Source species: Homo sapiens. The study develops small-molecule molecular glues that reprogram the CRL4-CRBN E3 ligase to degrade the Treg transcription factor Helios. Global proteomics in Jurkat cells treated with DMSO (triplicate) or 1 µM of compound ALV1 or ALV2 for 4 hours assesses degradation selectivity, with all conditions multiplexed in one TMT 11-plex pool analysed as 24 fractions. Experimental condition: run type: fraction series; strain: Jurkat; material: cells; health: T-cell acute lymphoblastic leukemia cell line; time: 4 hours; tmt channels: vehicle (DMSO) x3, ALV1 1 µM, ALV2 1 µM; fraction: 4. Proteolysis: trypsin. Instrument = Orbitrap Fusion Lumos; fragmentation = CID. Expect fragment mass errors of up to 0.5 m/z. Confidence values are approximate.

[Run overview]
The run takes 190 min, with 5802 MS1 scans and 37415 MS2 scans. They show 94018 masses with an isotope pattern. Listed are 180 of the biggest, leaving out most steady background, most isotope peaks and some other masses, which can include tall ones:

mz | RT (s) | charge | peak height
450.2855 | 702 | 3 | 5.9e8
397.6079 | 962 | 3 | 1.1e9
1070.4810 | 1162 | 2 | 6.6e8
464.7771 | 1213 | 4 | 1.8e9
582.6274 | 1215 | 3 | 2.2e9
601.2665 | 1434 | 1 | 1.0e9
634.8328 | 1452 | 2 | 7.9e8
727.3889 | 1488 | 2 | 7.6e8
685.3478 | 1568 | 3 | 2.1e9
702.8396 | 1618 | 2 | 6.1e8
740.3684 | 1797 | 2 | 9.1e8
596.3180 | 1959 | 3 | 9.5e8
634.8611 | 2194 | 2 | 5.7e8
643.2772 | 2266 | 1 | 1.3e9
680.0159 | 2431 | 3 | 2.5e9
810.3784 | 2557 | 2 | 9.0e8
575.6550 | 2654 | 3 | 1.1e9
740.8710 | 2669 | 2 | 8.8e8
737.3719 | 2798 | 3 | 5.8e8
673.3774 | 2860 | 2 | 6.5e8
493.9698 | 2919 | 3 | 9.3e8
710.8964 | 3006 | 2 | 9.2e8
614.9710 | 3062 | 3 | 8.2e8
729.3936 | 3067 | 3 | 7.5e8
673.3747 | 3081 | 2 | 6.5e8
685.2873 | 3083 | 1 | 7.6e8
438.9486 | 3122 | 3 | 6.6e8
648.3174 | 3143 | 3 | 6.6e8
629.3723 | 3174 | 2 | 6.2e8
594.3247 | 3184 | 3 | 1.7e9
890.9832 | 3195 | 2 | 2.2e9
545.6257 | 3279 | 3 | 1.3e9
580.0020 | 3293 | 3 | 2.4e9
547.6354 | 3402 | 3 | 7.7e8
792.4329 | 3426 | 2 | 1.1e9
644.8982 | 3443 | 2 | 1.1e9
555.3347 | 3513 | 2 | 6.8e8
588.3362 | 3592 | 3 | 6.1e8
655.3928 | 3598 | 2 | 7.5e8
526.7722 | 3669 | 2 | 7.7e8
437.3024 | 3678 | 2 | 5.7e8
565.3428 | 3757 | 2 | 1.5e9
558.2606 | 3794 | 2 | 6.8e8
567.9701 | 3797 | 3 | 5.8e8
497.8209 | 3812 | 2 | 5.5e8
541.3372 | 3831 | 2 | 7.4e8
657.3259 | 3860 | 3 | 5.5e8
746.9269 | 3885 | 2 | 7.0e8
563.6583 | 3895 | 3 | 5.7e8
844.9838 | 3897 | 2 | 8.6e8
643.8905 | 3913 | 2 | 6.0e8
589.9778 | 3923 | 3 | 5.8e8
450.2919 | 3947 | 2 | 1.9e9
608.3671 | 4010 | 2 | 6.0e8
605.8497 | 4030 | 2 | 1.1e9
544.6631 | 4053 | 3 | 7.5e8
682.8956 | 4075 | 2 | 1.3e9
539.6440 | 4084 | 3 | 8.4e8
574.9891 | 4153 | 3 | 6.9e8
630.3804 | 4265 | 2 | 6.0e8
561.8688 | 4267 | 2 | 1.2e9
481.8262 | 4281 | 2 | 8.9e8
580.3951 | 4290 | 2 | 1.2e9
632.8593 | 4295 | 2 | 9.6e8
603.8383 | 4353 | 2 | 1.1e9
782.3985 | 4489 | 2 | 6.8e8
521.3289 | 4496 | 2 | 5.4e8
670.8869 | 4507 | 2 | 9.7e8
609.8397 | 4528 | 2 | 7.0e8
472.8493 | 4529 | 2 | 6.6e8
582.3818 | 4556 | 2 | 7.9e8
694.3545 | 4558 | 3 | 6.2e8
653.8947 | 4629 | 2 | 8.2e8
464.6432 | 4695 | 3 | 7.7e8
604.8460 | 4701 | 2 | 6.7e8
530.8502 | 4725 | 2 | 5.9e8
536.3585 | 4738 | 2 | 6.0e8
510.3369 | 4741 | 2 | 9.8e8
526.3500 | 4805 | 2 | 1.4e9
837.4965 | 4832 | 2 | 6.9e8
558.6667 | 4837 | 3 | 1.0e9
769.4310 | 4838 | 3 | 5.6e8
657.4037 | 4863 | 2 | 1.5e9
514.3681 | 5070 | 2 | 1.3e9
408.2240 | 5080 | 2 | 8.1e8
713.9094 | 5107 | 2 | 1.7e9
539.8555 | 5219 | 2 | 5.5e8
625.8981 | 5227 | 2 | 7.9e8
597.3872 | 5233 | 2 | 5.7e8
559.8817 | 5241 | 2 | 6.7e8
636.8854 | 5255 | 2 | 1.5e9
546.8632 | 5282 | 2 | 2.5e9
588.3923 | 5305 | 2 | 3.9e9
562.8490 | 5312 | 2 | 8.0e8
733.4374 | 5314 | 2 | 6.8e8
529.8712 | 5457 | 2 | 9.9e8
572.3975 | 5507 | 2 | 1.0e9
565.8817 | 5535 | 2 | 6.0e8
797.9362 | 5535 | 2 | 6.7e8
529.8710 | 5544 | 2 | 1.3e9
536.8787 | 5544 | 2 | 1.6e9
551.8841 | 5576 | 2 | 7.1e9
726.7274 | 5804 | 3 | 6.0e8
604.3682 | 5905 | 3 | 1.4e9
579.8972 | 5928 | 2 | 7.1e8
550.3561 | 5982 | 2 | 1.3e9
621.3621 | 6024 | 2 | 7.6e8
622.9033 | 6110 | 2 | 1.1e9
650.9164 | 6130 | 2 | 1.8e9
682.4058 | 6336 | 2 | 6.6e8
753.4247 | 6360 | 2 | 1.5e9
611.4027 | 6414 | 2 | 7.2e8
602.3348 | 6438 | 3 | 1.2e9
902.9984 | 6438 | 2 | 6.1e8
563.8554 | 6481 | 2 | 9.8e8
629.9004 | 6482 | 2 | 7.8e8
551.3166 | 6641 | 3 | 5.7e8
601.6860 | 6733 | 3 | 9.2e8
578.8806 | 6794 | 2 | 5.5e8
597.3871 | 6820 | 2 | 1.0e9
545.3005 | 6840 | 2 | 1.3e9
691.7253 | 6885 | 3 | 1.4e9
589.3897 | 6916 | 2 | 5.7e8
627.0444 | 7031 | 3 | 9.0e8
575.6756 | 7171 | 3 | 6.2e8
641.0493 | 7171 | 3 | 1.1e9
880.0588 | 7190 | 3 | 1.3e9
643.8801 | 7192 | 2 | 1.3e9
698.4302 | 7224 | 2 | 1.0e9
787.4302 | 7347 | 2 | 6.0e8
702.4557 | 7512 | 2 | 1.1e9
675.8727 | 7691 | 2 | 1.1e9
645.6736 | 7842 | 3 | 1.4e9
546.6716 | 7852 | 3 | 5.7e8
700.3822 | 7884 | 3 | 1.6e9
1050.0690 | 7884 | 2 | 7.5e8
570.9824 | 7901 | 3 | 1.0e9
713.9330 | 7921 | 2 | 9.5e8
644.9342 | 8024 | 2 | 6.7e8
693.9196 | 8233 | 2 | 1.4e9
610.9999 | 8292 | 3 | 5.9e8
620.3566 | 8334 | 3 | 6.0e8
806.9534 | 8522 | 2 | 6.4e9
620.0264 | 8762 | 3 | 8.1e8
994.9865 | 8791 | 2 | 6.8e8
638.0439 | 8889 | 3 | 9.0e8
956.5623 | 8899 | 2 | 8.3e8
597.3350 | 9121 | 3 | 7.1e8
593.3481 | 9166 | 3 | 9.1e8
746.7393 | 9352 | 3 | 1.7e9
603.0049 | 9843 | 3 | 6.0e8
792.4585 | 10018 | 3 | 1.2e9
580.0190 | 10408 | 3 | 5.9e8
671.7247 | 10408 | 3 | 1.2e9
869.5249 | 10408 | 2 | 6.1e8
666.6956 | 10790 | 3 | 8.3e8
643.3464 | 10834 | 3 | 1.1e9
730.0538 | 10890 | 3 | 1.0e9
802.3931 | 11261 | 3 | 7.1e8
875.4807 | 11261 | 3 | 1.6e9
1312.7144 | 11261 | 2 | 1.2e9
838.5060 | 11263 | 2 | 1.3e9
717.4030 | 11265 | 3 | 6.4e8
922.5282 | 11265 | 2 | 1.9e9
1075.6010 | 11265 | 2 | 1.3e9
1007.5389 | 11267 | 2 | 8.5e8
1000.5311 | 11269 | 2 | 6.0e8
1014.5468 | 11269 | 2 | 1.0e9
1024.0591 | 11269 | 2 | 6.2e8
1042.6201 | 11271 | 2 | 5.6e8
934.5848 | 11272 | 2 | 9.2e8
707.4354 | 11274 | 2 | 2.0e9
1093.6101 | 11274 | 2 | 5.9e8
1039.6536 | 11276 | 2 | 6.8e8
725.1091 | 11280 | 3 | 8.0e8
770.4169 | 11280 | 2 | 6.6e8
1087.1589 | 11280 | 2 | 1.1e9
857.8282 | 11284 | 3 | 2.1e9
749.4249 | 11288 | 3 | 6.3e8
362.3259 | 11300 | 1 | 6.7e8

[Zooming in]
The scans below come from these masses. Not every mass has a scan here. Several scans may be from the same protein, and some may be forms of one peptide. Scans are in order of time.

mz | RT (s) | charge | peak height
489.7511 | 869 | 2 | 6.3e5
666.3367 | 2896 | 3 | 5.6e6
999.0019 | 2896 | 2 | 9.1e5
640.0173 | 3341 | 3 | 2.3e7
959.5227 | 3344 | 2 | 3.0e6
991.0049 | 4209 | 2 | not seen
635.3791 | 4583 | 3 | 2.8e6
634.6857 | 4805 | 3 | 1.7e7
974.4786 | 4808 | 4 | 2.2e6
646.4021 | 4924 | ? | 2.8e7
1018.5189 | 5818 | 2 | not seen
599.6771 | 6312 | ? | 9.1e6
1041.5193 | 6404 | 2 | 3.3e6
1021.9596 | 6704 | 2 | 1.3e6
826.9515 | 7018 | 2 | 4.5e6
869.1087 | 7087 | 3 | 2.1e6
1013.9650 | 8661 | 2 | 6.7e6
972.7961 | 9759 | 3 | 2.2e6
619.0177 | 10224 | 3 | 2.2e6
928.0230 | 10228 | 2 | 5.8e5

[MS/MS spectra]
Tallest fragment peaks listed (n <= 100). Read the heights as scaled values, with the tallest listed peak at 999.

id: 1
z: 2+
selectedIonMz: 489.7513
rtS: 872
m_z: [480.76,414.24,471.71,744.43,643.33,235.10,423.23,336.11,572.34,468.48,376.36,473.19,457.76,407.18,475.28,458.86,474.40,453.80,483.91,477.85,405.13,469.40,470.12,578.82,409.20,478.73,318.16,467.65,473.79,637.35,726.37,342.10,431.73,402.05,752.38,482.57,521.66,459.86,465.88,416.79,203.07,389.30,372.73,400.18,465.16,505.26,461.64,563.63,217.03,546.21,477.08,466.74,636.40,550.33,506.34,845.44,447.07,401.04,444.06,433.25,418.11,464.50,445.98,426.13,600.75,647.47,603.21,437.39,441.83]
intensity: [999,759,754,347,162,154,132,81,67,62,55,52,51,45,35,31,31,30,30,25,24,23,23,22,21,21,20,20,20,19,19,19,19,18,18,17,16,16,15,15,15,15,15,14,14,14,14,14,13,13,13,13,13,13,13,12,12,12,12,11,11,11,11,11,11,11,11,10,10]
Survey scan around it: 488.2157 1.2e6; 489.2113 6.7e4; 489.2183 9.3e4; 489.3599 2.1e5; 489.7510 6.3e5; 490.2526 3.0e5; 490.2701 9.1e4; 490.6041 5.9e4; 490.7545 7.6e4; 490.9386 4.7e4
First choice: (tmt)-ENVATTD
Confidence: very strong, 98%
Protein: Lysine--tRNA ligase (KARS1, Q15046)
Matched peaks:
prec-H2O++ 480.76
b5 744.43
b4 643.33
y2 235.10
y3 336.11
b3 572.34
b2 473.19
y4 407.18
y3-H2O 318.16

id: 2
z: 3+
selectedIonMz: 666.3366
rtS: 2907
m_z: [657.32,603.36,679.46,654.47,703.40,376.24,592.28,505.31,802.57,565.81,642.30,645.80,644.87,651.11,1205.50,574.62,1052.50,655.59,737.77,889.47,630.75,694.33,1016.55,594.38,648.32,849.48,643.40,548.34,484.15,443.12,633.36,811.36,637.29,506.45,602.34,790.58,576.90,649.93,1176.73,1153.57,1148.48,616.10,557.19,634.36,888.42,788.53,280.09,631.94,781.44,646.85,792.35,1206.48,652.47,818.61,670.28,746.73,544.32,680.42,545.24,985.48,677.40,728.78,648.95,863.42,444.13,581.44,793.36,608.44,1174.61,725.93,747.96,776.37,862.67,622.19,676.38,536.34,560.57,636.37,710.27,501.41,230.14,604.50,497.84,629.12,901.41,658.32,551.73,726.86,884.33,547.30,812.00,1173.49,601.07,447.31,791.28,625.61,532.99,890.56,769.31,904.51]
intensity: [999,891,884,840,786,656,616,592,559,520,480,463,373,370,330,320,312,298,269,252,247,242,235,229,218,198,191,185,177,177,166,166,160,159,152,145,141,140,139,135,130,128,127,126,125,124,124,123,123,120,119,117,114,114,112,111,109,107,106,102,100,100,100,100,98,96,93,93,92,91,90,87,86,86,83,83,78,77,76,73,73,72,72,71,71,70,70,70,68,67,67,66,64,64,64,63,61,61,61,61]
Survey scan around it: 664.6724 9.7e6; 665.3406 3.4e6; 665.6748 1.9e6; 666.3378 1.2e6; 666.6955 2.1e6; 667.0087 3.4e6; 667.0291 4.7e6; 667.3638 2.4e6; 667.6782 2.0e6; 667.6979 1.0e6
First choice: (tmt)-YSEQM(ox)TYGISSEK(tmt)
Confidence: very strong, 99%
Protein: Inhibitor of nuclear factor kappa-B kinase subunit alpha (CHUK, O15111)
Matched peaks:
b8++ 603.36
y4 679.46
b10++ 703.40
y1 376.24
y3 592.28
y2 505.31
b12-H2O++ or y12++ 802.57
b7-H2O++ 565.81
b8 1205.50
b7++ 574.62
y9++ 630.75
b8-H2O++ 594.38
y6 849.48
b12++ 811.36
y2 isotope 506.45
b7 1148.48
y8++ 557.19
y5 792.35
b8 isotope 1206.48
b11++ 746.73
y4 isotope 680.42
b6 985.48
y7-H2O++ 497.84
b5 884.33

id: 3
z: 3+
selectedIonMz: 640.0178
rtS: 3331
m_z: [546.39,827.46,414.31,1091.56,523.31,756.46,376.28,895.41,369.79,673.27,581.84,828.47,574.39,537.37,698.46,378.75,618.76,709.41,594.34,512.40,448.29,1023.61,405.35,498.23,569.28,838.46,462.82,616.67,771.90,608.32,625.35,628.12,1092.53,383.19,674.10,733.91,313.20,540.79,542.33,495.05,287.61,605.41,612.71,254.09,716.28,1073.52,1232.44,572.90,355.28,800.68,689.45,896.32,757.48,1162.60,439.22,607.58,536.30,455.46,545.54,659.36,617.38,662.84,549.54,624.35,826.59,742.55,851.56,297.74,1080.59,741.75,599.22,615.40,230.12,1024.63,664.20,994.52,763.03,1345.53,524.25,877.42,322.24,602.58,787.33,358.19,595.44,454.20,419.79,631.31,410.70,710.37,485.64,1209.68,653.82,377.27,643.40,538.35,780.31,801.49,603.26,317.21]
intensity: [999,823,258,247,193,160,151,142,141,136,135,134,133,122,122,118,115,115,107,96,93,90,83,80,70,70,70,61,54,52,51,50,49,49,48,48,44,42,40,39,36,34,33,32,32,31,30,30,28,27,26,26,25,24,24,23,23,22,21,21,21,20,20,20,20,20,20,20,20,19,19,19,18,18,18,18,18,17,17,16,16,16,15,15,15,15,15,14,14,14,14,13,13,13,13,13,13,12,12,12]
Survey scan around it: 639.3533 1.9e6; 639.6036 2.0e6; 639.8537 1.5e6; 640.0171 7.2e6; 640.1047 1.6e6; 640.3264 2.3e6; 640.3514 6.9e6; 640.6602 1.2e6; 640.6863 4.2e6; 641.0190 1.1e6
First choice: (tmt)-SPQTLAPVGEDAM(ox)K(tmt)
Confidence: very strong, 99%
Protein: Symplekin (SYMPK, Q92797)
Matched peaks:
y8++ 546.39
b6 827.46
b2 414.31
y8 1091.56
y2 523.31
b5 756.46
y1 376.28
y6 895.41
y9++ 581.84
b6 isotope 828.47
y8-H2O++ 537.37
b12++ 698.46
b5++ 378.75
y4 709.41
y3 594.34
b8++ 512.40
y6++ 448.29
b8 1023.61
y7++ 498.23
y5 838.46
b7++ 462.82
b13++ 771.90
b4-H2O 625.35
y8 isotope 1092.53
b9++ 540.79
b3 542.33
b10++ 605.41
y8-H2O 1073.52
y9-H2O++ 572.90
y4++ 355.28
y6 isotope 896.32
b5 isotope 757.48
y9 1162.60
b11++ 662.84
b9 1080.59
b8 isotope 1024.63
y7 994.52
y2 isotope 524.25
y3 isotope 595.44
y4 isotope 710.37
b10 1209.68
y1 isotope 377.27

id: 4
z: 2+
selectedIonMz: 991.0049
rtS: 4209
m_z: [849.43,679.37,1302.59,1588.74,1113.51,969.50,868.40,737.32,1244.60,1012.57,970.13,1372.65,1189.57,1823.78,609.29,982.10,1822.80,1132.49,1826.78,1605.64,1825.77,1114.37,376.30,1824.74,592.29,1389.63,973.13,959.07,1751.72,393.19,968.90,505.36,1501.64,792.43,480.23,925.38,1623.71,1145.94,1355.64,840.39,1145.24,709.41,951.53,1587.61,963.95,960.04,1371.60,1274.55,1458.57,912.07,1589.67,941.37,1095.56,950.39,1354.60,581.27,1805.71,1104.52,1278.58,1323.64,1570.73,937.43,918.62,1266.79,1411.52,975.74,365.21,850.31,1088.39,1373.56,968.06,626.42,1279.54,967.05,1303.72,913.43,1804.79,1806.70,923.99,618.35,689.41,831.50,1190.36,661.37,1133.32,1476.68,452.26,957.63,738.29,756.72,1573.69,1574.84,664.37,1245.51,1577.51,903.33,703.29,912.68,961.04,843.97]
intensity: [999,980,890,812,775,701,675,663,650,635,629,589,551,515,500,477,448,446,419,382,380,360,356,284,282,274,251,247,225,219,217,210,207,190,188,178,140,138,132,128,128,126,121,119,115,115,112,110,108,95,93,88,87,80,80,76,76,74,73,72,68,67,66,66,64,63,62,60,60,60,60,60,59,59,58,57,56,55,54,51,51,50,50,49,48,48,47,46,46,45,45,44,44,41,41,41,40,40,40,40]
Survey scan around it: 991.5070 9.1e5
Relative to scan 2, this peptide measures about 15.99 Da lighter. The peaks in common include scan 2's y1, y2, y3, y4, y5 and y6. Moved by the same mass: that scan's b5 to 868.40, b6 to 969.50, b7 to 1132.49, b8 to 1189.57.
First choice: (tmt)-YSEQMTYGISSEK(tmt)
Confidence: very strong, 99%
Protein: Inhibitor of nuclear factor kappa-B kinase subunit alpha (CHUK, O15111)
Matched peaks:
y6 849.43
y4 679.37
b9 1302.59
y12 1588.74
y8 1113.51
b6 969.50
b5 868.40
b4 737.32
y9 1244.60
y7 1012.57
y10 1372.65
b8 1189.57
b3 609.29
prec-H2O++ 982.10
b7 1132.49
b12 1605.64
y8 isotope 1114.37
y1 376.30
y3 592.29
b10 1389.63
b1 393.19
y2 505.36
y11 1501.64
y5 792.43
b2 480.23
y10-NH3 1355.64
a5 840.39
a4 709.41
b6-H2O 951.53
b12-H2O 1587.61
b10-H2O 1371.60
a9 1274.55
b11-H2O 1458.57
y12 isotope 1589.67
y8-H2O 1095.56
y10-H2O 1354.60
a3 581.27
a7 1104.52
y12-H2O 1570.73
a1 365.21
y10 isotope 1373.56
b9 isotope 1303.72
y6-H2O 831.50
y4-H2O 661.37
b7 isotope 1133.32
b11 1476.68
a2 452.26
b4 isotope 738.29
y9 isotope 1245.51

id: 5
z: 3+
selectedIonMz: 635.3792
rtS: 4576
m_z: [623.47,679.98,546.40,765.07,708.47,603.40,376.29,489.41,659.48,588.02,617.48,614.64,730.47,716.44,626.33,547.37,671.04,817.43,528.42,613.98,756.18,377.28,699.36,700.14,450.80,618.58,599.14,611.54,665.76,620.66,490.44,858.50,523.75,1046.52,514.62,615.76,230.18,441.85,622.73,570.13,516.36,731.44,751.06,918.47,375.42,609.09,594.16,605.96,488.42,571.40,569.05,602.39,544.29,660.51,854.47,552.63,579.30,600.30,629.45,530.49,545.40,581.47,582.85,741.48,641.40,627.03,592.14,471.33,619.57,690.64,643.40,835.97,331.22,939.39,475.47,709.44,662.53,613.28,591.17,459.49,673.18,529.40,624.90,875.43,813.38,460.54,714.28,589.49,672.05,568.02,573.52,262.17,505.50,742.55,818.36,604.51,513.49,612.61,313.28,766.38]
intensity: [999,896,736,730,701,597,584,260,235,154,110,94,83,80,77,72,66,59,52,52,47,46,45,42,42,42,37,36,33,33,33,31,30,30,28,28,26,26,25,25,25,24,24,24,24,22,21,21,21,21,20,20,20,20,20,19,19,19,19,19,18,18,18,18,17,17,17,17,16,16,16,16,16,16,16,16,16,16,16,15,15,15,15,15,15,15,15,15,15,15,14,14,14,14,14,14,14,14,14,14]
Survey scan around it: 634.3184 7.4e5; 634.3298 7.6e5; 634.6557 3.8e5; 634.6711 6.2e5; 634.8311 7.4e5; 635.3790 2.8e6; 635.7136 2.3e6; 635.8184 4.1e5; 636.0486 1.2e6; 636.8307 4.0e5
First choice: (tmt)-SQASLTTQQAIGLK(tmt)
Confidence: very strong, 99%
Protein: DNA polymerase lambda (POLL, Q9UGP5)
Matched peaks:
b10++ 623.47
b11++ 679.98
y3 546.40
b13++ 765.07
b12++ 708.47
b4 603.40
y1 376.29
y2 489.41
y4 659.48
b9++ 588.02
b10-H2O++ 614.64
y5 730.47
b5 716.44
y3 isotope 547.37
b6 817.43
y3-H2O 528.42
y1 isotope 377.28
b7-H2O++ 450.80
y2 isotope 490.44
y6 858.50
b8 1046.52
b3 516.36
y5 isotope 731.44
b7 918.47
y4 isotope 660.51
y3-H2O isotope 529.40
b6 isotope 818.36
b4 isotope 604.51

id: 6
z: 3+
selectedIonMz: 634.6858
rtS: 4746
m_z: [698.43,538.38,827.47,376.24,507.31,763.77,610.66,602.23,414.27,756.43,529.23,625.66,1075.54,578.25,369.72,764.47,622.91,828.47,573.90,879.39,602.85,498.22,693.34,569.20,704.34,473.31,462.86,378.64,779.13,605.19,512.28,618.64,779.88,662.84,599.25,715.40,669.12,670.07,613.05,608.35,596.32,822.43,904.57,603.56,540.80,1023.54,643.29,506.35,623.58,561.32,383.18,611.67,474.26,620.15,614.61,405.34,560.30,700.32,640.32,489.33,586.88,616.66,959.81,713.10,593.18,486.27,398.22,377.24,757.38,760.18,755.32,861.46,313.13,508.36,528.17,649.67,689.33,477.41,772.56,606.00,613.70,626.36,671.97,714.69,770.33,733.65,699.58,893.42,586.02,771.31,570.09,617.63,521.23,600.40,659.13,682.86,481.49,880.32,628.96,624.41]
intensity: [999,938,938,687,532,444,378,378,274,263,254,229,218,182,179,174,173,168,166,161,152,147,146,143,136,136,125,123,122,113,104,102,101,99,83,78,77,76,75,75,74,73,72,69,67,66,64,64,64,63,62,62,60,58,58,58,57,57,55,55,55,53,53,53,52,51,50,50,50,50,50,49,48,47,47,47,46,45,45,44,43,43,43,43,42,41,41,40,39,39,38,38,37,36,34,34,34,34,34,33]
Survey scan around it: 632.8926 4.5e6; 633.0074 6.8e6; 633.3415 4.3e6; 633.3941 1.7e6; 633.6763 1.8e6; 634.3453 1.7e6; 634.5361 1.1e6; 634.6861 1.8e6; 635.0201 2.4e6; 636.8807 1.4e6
Relative to scan 3, this peptide measures about 16.00 Da lighter. The peaks in common include scan 3's b6, b7++, b8, b8++, b10++, b11++, b12++ and y1. Shifted by that mass, divided by the ion's charge: scan 3's b13++ to 763.77, y2 to 507.31, y3 to 578.25, y4 to 693.34, y5 to 822.43.
First choice: (tmt)-SPQTLAPVGEDAMK(tmt)
Confidence: very strong, 99%
Protein: Symplekin (SYMPK, Q92797)
Matched peaks:
b12++ 698.43
y8++ 538.38
b6 827.47
y1 376.24
y2 507.31
b13++ 763.77
b2 414.27
b5 756.43
y8-H2O++ 529.23
y8 1075.54
y3 578.25
b6 isotope 828.47
y9++ 573.90
y6 879.39
y4 693.34
b7++ 462.86
b10++ 605.19
b8++ 512.28
b11++ 662.84
y5 822.43
b8 1023.54
b4 643.29
y3-NH3 561.32
y1 isotope 377.24
b5 isotope 757.38
y6-H2O 861.46
y2 isotope 508.36
b4-NH3 626.36
y6 isotope 880.32

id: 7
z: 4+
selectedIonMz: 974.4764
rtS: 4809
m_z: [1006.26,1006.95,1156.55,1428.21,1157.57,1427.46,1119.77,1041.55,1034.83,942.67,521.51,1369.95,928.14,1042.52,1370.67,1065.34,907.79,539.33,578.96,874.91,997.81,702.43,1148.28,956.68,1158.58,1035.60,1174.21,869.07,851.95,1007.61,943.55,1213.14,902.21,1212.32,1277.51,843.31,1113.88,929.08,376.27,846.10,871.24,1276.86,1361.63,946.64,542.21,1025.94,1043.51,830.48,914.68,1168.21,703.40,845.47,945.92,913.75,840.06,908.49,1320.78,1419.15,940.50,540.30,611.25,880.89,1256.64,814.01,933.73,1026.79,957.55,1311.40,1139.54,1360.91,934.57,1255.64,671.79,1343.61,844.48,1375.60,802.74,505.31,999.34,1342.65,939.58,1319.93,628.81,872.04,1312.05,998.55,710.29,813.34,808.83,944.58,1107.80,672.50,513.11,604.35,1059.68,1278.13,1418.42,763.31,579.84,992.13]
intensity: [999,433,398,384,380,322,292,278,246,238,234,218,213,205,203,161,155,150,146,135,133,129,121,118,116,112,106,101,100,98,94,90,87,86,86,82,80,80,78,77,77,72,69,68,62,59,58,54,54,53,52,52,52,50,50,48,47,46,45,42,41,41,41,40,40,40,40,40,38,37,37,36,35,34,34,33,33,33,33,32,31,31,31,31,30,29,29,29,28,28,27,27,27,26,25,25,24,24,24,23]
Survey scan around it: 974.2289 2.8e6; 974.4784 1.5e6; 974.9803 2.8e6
First choice: (tmt)-QLSQATAAATNHTTDNGVGPEEESVDPNQYYK(tmt) at M+1
Confidence: very weak, 30%
Alternative assignments: (tmt)-Q(deam)LSQATAAATNHTTDNGVGPEEESVDPNQYYK(tmt) (very weak, 20%); (tmt)-QLSQATAAATN(deam)HTTDNGVGPEEESVDPNQYYK(tmt) (very weak, 15%); (tmt)-QLSQATAAATNHTTDN(deam)GVGPEEESVDPNQYYK(tmt) (very weak, 10%)
Protein: Lysine--tRNA ligase (KARS1, Q15046), if the peptide is right
Matched peaks (best match):
b18++ 1006.26
y26-H2O+++ 1006.95
y7 1156.55
b26++ 1427.46
y6 1041.55
b19++ 1034.83
y14++ 942.67
y6++ or y2-H2O 521.51
b25++ 1369.95
b16++ 928.14
y6 isotope 1042.52
y2 539.33
y7++ 578.96
y3 702.43
b17++ 956.68
b22++ 1212.32
y1 376.27
y4 830.48
y3 isotope 703.40
y8 1255.64
y9 1342.65

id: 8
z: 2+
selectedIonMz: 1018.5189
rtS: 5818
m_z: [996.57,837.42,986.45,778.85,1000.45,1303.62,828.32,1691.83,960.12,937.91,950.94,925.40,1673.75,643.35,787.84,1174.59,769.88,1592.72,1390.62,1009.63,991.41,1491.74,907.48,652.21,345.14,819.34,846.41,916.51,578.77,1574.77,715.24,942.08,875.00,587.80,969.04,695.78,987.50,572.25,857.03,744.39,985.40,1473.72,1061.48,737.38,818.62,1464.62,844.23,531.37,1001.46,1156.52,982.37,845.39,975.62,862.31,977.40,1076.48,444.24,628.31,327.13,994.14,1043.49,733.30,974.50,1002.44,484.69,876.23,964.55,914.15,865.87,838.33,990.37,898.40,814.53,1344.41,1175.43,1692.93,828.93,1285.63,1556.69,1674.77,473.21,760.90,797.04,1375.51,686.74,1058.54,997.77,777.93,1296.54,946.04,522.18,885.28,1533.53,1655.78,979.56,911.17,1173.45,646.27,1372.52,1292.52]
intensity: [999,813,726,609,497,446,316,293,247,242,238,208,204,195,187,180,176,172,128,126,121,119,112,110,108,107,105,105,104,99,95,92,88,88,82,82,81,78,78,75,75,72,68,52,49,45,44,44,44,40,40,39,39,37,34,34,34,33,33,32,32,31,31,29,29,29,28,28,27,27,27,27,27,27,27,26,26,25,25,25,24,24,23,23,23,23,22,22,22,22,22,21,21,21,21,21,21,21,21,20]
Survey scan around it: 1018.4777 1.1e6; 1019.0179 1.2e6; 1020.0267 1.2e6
First choice: (tmt)-ENVATTDTLESTTVGTS(-h2o)V
Confidence: very weak, 35%
Alternative assignments: (tmt)-ENVATTDTLESTTVGT(-h2o)SV (very weak, 30%); (tmt)-ENVATTDTLEST(-h2o)TVGTSV (very weak, 10%)
Protein: Lysine--tRNA ligase (KARS1, Q15046), if the peptide is right
Matched peaks (best match):
b10 1303.62
b6-NH3 828.32
b14 1691.83
b14-H2O 1673.75
b4 643.35
b9 1174.59
b13 1592.72
b11 1390.62
prec-H2O++ 1009.63
b12 1491.74
y4 345.14
b13-H2O 1574.77
y8-H2O 715.24
b3 572.25
b5 744.39
b12-H2O 1473.72
b8 1061.48
y15 1464.62
b9-H2O 1156.52
y9 862.31
y11 1076.48
y5 444.24
y7-H2O 628.31
y4-H2O 327.13
b8-H2O 1043.49
y8 733.30
b9 isotope 1175.43
b14 isotope 1692.93
b10-H2O 1285.63
b2 473.21
y11-H2O 1058.54
y12-H2O 1173.45
y7 646.27
y13 1292.52

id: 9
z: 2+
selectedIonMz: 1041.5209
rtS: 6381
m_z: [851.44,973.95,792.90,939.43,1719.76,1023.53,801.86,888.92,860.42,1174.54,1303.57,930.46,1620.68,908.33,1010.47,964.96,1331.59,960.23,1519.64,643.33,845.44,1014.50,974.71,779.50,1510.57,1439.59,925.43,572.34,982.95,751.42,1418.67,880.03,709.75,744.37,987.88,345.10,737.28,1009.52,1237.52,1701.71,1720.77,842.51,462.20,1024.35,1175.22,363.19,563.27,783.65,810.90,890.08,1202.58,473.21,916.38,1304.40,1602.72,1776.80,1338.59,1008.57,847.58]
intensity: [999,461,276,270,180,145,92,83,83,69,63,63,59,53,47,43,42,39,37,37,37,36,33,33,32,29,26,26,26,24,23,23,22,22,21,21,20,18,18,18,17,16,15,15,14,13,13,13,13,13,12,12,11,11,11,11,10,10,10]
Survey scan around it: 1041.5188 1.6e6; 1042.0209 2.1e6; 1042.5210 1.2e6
Against scan 1, this peptide measures about 1103.54 Da heavier. Recurring here: that scan's b2, b3, b4 and b5. Moved by the same mass: scan 1's y3 to 1439.59 (y14 here), y4 to 1510.57 (y15 here).
First choice: (tmt)-ENVATTDTLES(fo)TTVGTSV
Confidence: moderate, 75%
Alternative assignments: (tmt)-ENVATTDT(fo)LESTTVGTSV (very weak, 5%)
Protein: Lysine--tRNA ligase (KARS1, Q15046)
Matched peaks (best match):
b14 1719.76
b9 1174.54
b10 1303.57
b13 1620.68
y9 908.33
b12 1519.64
b4 643.33
b6 845.44
y15 1510.57
y14 1439.59
b3 572.34
b11 1418.67
b5 744.37
y4-H2O 345.10
b14-H2O 1701.71
b14 isotope 1720.77
y5 462.20
y4 363.19
y6 563.27
b2 473.21
b10 isotope 1304.40
b13-H2O 1602.72
b15 1776.80

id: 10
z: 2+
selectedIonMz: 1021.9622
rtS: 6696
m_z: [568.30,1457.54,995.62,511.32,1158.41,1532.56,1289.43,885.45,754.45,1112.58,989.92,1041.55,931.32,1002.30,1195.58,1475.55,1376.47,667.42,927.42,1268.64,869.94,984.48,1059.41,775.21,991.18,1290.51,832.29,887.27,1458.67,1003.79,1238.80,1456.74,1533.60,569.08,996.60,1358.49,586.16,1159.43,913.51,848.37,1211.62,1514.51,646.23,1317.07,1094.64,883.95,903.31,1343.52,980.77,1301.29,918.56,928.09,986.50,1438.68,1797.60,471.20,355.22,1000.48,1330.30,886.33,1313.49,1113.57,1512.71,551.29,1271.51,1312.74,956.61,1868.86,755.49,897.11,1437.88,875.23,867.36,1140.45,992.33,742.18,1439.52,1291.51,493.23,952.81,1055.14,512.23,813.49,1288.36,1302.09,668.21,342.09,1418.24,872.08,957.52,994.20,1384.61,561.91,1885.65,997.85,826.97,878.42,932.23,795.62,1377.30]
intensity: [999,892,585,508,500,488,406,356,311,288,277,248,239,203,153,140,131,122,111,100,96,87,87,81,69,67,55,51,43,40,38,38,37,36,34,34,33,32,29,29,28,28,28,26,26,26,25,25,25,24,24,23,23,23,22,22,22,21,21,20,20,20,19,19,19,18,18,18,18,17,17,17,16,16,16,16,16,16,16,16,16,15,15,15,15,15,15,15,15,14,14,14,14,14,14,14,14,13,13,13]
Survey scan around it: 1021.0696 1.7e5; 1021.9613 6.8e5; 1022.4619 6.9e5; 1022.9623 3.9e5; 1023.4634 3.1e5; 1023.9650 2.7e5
First choice: (ac)-M(ox)DPEDEGVAGVMSVGPPAAR
Confidence: very strong, 99%
Protein: Zinc finger protein 8 (ZNF8, P17098)
Matched peaks:
y6 568.30
b14-H2O 1457.54
y5 511.32
b11 1158.41
b15 1532.56
b12 1289.43
y9 885.45
y8 754.45
y12 1112.58
y11 1041.55
b8 931.32
b9 1002.30
b14 1475.55
b13 1376.47
y7 667.42
y19++ 927.42
y14 1268.64
y18++ 869.94
y10 984.48
b10 1059.41
b6 775.21
b12 isotope 1290.51
b7 832.29
b14-H2O isotope 1458.67
b15 isotope 1533.60
b13-H2O 1358.49
b11 isotope 1159.43
y13 1211.62
b15-H2O 1514.51
b5 646.23
y12-H2O 1094.64
a8 903.31
y19-H2O++ 918.56
b18 1797.60
y9 isotope 886.33
y12 isotope 1113.57
y8 isotope 755.49
y5 isotope 512.23
b8 isotope 932.23
b13 isotope 1377.30

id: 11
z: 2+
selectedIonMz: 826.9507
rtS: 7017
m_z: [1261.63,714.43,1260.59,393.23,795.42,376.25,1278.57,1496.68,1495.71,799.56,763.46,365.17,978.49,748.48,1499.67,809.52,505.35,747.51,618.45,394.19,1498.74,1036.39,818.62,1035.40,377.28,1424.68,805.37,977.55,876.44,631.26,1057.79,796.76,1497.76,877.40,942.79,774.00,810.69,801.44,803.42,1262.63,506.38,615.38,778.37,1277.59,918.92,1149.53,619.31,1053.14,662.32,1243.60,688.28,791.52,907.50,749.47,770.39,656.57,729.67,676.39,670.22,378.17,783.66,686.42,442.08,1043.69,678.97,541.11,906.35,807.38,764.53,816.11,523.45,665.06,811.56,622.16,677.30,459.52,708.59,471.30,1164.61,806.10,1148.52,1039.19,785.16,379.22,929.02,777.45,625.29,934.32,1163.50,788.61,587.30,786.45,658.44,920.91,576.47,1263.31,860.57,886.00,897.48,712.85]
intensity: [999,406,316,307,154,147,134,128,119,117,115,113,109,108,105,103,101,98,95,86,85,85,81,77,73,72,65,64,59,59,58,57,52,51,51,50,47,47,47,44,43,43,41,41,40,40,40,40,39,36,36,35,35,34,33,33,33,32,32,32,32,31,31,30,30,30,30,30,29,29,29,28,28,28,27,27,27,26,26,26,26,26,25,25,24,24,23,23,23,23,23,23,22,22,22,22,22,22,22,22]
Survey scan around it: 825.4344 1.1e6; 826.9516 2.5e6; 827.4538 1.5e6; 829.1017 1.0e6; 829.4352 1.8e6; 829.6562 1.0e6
First choice: (tmt)-YPWTEEIEK(tmt)
Confidence: very strong, 99%
Protein: DNA annealing helicase and endonuclease ZRANB3 (ZRANB3, Q5FWF4)
Matched peaks:
y8 1260.59
b1 393.23
y1 376.25
a1 or y4-H2O++ 365.17
y2 505.35
y4 747.51
y3 618.45
b1 isotope 394.19
b6 1035.40
y6 977.55
y5 876.44
y2 isotope 506.38
b8 1277.59
y3 isotope 619.31
y8-NH3 1243.60
b3 676.39
b7 1148.52
b4 777.45
b3-H2O 658.44

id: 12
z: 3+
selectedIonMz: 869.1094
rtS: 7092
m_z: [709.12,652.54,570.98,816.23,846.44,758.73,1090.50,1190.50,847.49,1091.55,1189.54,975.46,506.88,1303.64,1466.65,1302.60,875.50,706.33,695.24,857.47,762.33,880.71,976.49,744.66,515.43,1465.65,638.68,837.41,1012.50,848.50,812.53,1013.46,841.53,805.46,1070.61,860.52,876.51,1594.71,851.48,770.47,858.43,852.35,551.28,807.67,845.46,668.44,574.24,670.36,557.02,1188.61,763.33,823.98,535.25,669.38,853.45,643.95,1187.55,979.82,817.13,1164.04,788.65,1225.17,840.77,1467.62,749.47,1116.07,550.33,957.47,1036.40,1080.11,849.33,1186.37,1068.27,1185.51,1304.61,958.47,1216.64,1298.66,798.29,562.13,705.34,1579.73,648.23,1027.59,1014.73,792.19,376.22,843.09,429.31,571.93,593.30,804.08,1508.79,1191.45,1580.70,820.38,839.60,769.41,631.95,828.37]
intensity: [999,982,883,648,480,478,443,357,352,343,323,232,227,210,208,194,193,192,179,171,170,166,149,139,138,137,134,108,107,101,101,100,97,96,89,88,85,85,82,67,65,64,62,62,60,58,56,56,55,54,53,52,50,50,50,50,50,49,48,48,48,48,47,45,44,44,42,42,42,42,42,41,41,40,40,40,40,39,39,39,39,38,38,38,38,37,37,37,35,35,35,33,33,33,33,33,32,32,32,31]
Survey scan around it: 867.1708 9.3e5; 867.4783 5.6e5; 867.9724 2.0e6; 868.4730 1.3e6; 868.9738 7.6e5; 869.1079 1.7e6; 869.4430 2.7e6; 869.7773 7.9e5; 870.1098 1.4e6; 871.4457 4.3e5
First choice: (tmt)-QSETSIHQYLVDEPTLSWSR
Confidence: very strong, 99%
Protein: STE20-related kinase adapter protein beta (STRADB, Q9C0K7)
Matched peaks:
b10++ 709.12
b9++ 652.54
b8++ 570.98
b12++ 816.23
y7 846.44
b11++ 758.73
y9 1090.50
y9 isotope 1091.55
y10 1189.54
y8 975.46
b7++ 506.88
b9 1303.64
y11 1302.60
b6 875.50
b6-H2O 857.47
b5 762.33
b13++ 880.71
y8 isotope 976.49
y12 1465.65
b7 1012.50
b17-H2O++ 1070.61
b6 isotope 876.51
b3 574.24
b5 isotope 763.33
y4 535.25
b9 isotope 1304.61
y7-H2O 828.37

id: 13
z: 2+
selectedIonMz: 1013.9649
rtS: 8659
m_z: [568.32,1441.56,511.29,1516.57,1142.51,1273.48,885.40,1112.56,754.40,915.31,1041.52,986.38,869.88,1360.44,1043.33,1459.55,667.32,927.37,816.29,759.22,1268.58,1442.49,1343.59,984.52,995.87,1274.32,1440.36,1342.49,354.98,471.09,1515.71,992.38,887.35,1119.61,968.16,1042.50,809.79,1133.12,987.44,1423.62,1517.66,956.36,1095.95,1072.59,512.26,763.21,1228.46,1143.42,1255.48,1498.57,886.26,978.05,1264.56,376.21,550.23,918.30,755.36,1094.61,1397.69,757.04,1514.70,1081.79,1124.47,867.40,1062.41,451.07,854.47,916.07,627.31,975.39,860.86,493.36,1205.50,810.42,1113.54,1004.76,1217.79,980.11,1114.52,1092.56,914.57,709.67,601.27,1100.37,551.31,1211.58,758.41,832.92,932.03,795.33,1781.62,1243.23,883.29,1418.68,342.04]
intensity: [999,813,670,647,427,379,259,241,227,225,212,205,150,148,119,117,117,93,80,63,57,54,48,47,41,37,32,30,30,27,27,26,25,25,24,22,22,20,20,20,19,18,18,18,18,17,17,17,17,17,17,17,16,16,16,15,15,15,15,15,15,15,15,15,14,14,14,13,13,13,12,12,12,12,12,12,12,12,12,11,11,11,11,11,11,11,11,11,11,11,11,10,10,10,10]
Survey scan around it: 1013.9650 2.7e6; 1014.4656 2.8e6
Compared with scan 10, the neutral mass is about 15.99 Da lighter. Shared peaks include that scan's y8, y9, y10, y11, y12, y14, y18++ and y19++. Shifted by that mass: that scan's b6 to 759.22, b7 to 816.29, b8 to 915.31, b9 to 986.38, b10 to 1043.33.
First choice: (ac)-MDPEDEGVAGVMSVGPPAAR
Confidence: very strong, 99%
Protein: Zinc finger protein 8 (ZNF8, P17098)
Matched peaks:
y6 568.32
b14-H2O 1441.56
y5 511.29
b15 1516.57
b11 1142.51
b12 1273.48
y9 885.40
y12 1112.56
y8 754.40
b8 915.31
y11 1041.52
b9 986.38
y18++ 869.88
b13 1360.44
b10 1043.33
b14 1459.55
y7 667.32
y19++ 927.37
b7 816.29
b6 759.22
y14 1268.58
b14-H2O isotope 1442.49
y10 984.52
b12 isotope 1274.32
b13-H2O 1342.49
a8 887.35
y11 isotope 1042.50
b9 isotope 987.44
b15 isotope 1517.66
y5 isotope 512.26
b11 isotope 1143.42
y9 isotope 886.26
y8 isotope 755.36
y12 isotope 1113.54

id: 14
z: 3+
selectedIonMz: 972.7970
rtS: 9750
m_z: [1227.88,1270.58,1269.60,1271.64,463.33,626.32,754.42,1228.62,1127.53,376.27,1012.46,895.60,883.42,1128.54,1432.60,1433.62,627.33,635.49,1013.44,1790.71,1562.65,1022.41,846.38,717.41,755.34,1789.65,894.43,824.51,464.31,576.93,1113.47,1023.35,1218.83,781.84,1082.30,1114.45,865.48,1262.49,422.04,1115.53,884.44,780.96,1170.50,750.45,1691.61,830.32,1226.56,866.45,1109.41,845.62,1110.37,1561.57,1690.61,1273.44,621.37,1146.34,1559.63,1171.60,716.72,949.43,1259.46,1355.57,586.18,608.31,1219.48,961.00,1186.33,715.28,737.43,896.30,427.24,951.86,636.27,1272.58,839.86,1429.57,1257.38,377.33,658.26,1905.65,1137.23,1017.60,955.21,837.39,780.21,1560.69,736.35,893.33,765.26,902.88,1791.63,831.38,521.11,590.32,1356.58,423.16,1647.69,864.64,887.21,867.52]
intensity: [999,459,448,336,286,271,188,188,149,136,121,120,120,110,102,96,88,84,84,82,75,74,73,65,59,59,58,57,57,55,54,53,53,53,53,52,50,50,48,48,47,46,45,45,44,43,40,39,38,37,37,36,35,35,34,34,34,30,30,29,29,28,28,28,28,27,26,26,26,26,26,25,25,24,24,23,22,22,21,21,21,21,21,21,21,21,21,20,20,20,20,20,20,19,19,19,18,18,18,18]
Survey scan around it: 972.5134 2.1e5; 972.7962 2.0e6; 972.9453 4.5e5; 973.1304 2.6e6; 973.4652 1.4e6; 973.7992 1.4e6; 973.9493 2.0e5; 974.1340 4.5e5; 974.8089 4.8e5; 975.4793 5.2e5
First choice: (tmt)-YEVEDFTGVYEEVDEEQYSK(tmt)
Confidence: very strong, 99%
Protein: DNA polymerase alpha catalytic subunit (POLA1, P09884)
Matched peaks:
b18++ 1227.88
b19++ 1270.58
b9 1269.60
y2 463.33
y3 626.32
y4 754.42
y7 1127.53
y1 376.27
y6 or b6 1012.46
b13++ 895.60
y5 883.42
y7 isotope 1128.54
b10 1432.60
b10 isotope 1433.62
y3 isotope 627.33
b9++ 635.49
y4 isotope 755.34
y11++ 824.51
y2 isotope 464.31
b7 1113.47
y5 isotope 884.44
b8 1170.50
b4 750.45
y8 1226.56
b3 621.37
b8 isotope 1171.60
y9 1355.57
y3-H2O 608.31
y4-NH3 737.43
y1 isotope 377.33
y4-H2O 736.35
y9 isotope 1356.58
y11 1647.69

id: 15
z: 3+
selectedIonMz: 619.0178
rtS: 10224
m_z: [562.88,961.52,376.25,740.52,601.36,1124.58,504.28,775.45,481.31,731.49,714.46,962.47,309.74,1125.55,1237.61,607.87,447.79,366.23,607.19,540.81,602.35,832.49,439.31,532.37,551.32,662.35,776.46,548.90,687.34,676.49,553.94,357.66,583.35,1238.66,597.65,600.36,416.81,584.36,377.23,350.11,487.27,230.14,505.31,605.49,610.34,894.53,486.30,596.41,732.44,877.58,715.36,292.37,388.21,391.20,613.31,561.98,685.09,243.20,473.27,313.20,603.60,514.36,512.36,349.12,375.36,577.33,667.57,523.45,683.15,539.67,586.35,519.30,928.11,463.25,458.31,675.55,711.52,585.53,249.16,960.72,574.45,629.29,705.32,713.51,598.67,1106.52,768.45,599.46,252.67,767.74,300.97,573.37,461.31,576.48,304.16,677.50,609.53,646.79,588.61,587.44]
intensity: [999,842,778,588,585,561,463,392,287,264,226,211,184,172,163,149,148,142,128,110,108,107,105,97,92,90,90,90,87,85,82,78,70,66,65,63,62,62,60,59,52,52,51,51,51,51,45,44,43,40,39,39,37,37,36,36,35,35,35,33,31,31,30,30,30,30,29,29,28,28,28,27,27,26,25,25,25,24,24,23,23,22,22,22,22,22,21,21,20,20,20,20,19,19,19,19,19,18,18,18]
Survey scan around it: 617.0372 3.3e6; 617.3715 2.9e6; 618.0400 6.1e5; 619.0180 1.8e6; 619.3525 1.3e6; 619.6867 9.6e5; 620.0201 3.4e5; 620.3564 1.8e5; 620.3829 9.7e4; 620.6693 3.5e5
First choice: (tmt)-LDFGIGEYINQK(tmt)
Confidence: very strong, 99%
Protein: Reticulophagy regulator 1 (RETREG1, Q9H6L5)
Matched peaks:
b8++ 562.88
b7 961.52
y1 376.25
b11++ 740.52
y3-NH3 601.36
b8 1124.58
y2 504.28
b5 775.45
b7++ 481.31
y4 731.49
y4-NH3 714.46
b7 isotope 962.47
y3++ 309.74
b8 isotope 1125.55
b9 1237.61
y5++ 447.79
y4++ 366.23
y7++ 540.81
y3-NH3 isotope 602.35
b6 832.49
b4 662.35
b5 isotope 776.46
b10++ 676.49
b8-H2O++ 553.94
b9 isotope 1238.66
y3-H2O 600.36
b6++ 416.81
y1 isotope 377.23
y2-NH3 487.27
y2 isotope 505.31
b3 605.49
y5 894.53
y2-H2O 486.30
y4 isotope 732.44
y4-NH3 isotope 715.36
y6++ 512.36
a3 577.33
b2 458.31
b8-H2O 1106.52

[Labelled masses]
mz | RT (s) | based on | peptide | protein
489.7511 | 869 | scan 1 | (tmt)-ENVATTD | KARS1
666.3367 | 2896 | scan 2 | (tmt)-YSEQM(ox)TYGISSEK(tmt) | CHUK
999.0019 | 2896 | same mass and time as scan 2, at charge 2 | (tmt)-YSEQM(ox)TYGISSEK(tmt) | CHUK
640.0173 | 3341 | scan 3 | (tmt)-SPQTLAPVGEDAM(ox)K(tmt) | SYMPK
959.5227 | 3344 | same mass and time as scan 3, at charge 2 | (tmt)-SPQTLAPVGEDAM(ox)K(tmt) | SYMPK
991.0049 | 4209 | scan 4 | (tmt)-YSEQMTYGISSEK(tmt) | CHUK
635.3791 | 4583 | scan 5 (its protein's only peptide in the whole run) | (tmt)-SQASLTTQQAIGLK(tmt) | POLL (rests on one peptide)
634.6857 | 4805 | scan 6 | (tmt)-SPQTLAPVGEDAMK(tmt) | SYMPK
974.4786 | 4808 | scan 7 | (tmt)-QLSQATAAATNHTTDNGVGPEEESVDPNQYYK(tmt) at M+1 (only a guess) | KARS1, if the peptide is right
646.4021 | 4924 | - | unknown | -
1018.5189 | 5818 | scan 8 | (tmt)-ENVATTDTLESTTVGTS(-h2o)V (only a guess) | KARS1, if the peptide is right
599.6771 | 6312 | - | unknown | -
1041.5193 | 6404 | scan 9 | (tmt)-ENVATTDTLES(fo)TTVGTSV (site uncertain) | KARS1
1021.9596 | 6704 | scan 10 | (ac)-M(ox)DPEDEGVAGVMSVGPPAAR | ZNF8
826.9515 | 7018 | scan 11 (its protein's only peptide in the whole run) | (tmt)-YPWTEEIEK(tmt) | ZRANB3 (rests on one peptide)
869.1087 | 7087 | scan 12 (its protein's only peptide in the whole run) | (tmt)-QSETSIHQYLVDEPTLSWSR | STRADB (rests on one peptide)
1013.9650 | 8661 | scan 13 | (ac)-MDPEDEGVAGVMSVGPPAAR | ZNF8
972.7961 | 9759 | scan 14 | (tmt)-YEVEDFTGVYEEVDEEQYSK(tmt) | POLA1
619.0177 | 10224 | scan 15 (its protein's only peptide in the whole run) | (tmt)-LDFGIGEYINQK(tmt) | RETREG1 (rests on one peptide)
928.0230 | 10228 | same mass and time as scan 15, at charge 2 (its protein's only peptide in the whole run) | (tmt)-LDFGIGEYINQK(tmt) | RETREG1 (rests on one peptide)

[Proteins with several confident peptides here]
- Scans 1 and 9: 2 peptides of Lysine--tRNA ligase (KARS1, Q15046). These scans cover residues 580-597 of its 597 residues. Scans 7 and 8 may belong here too.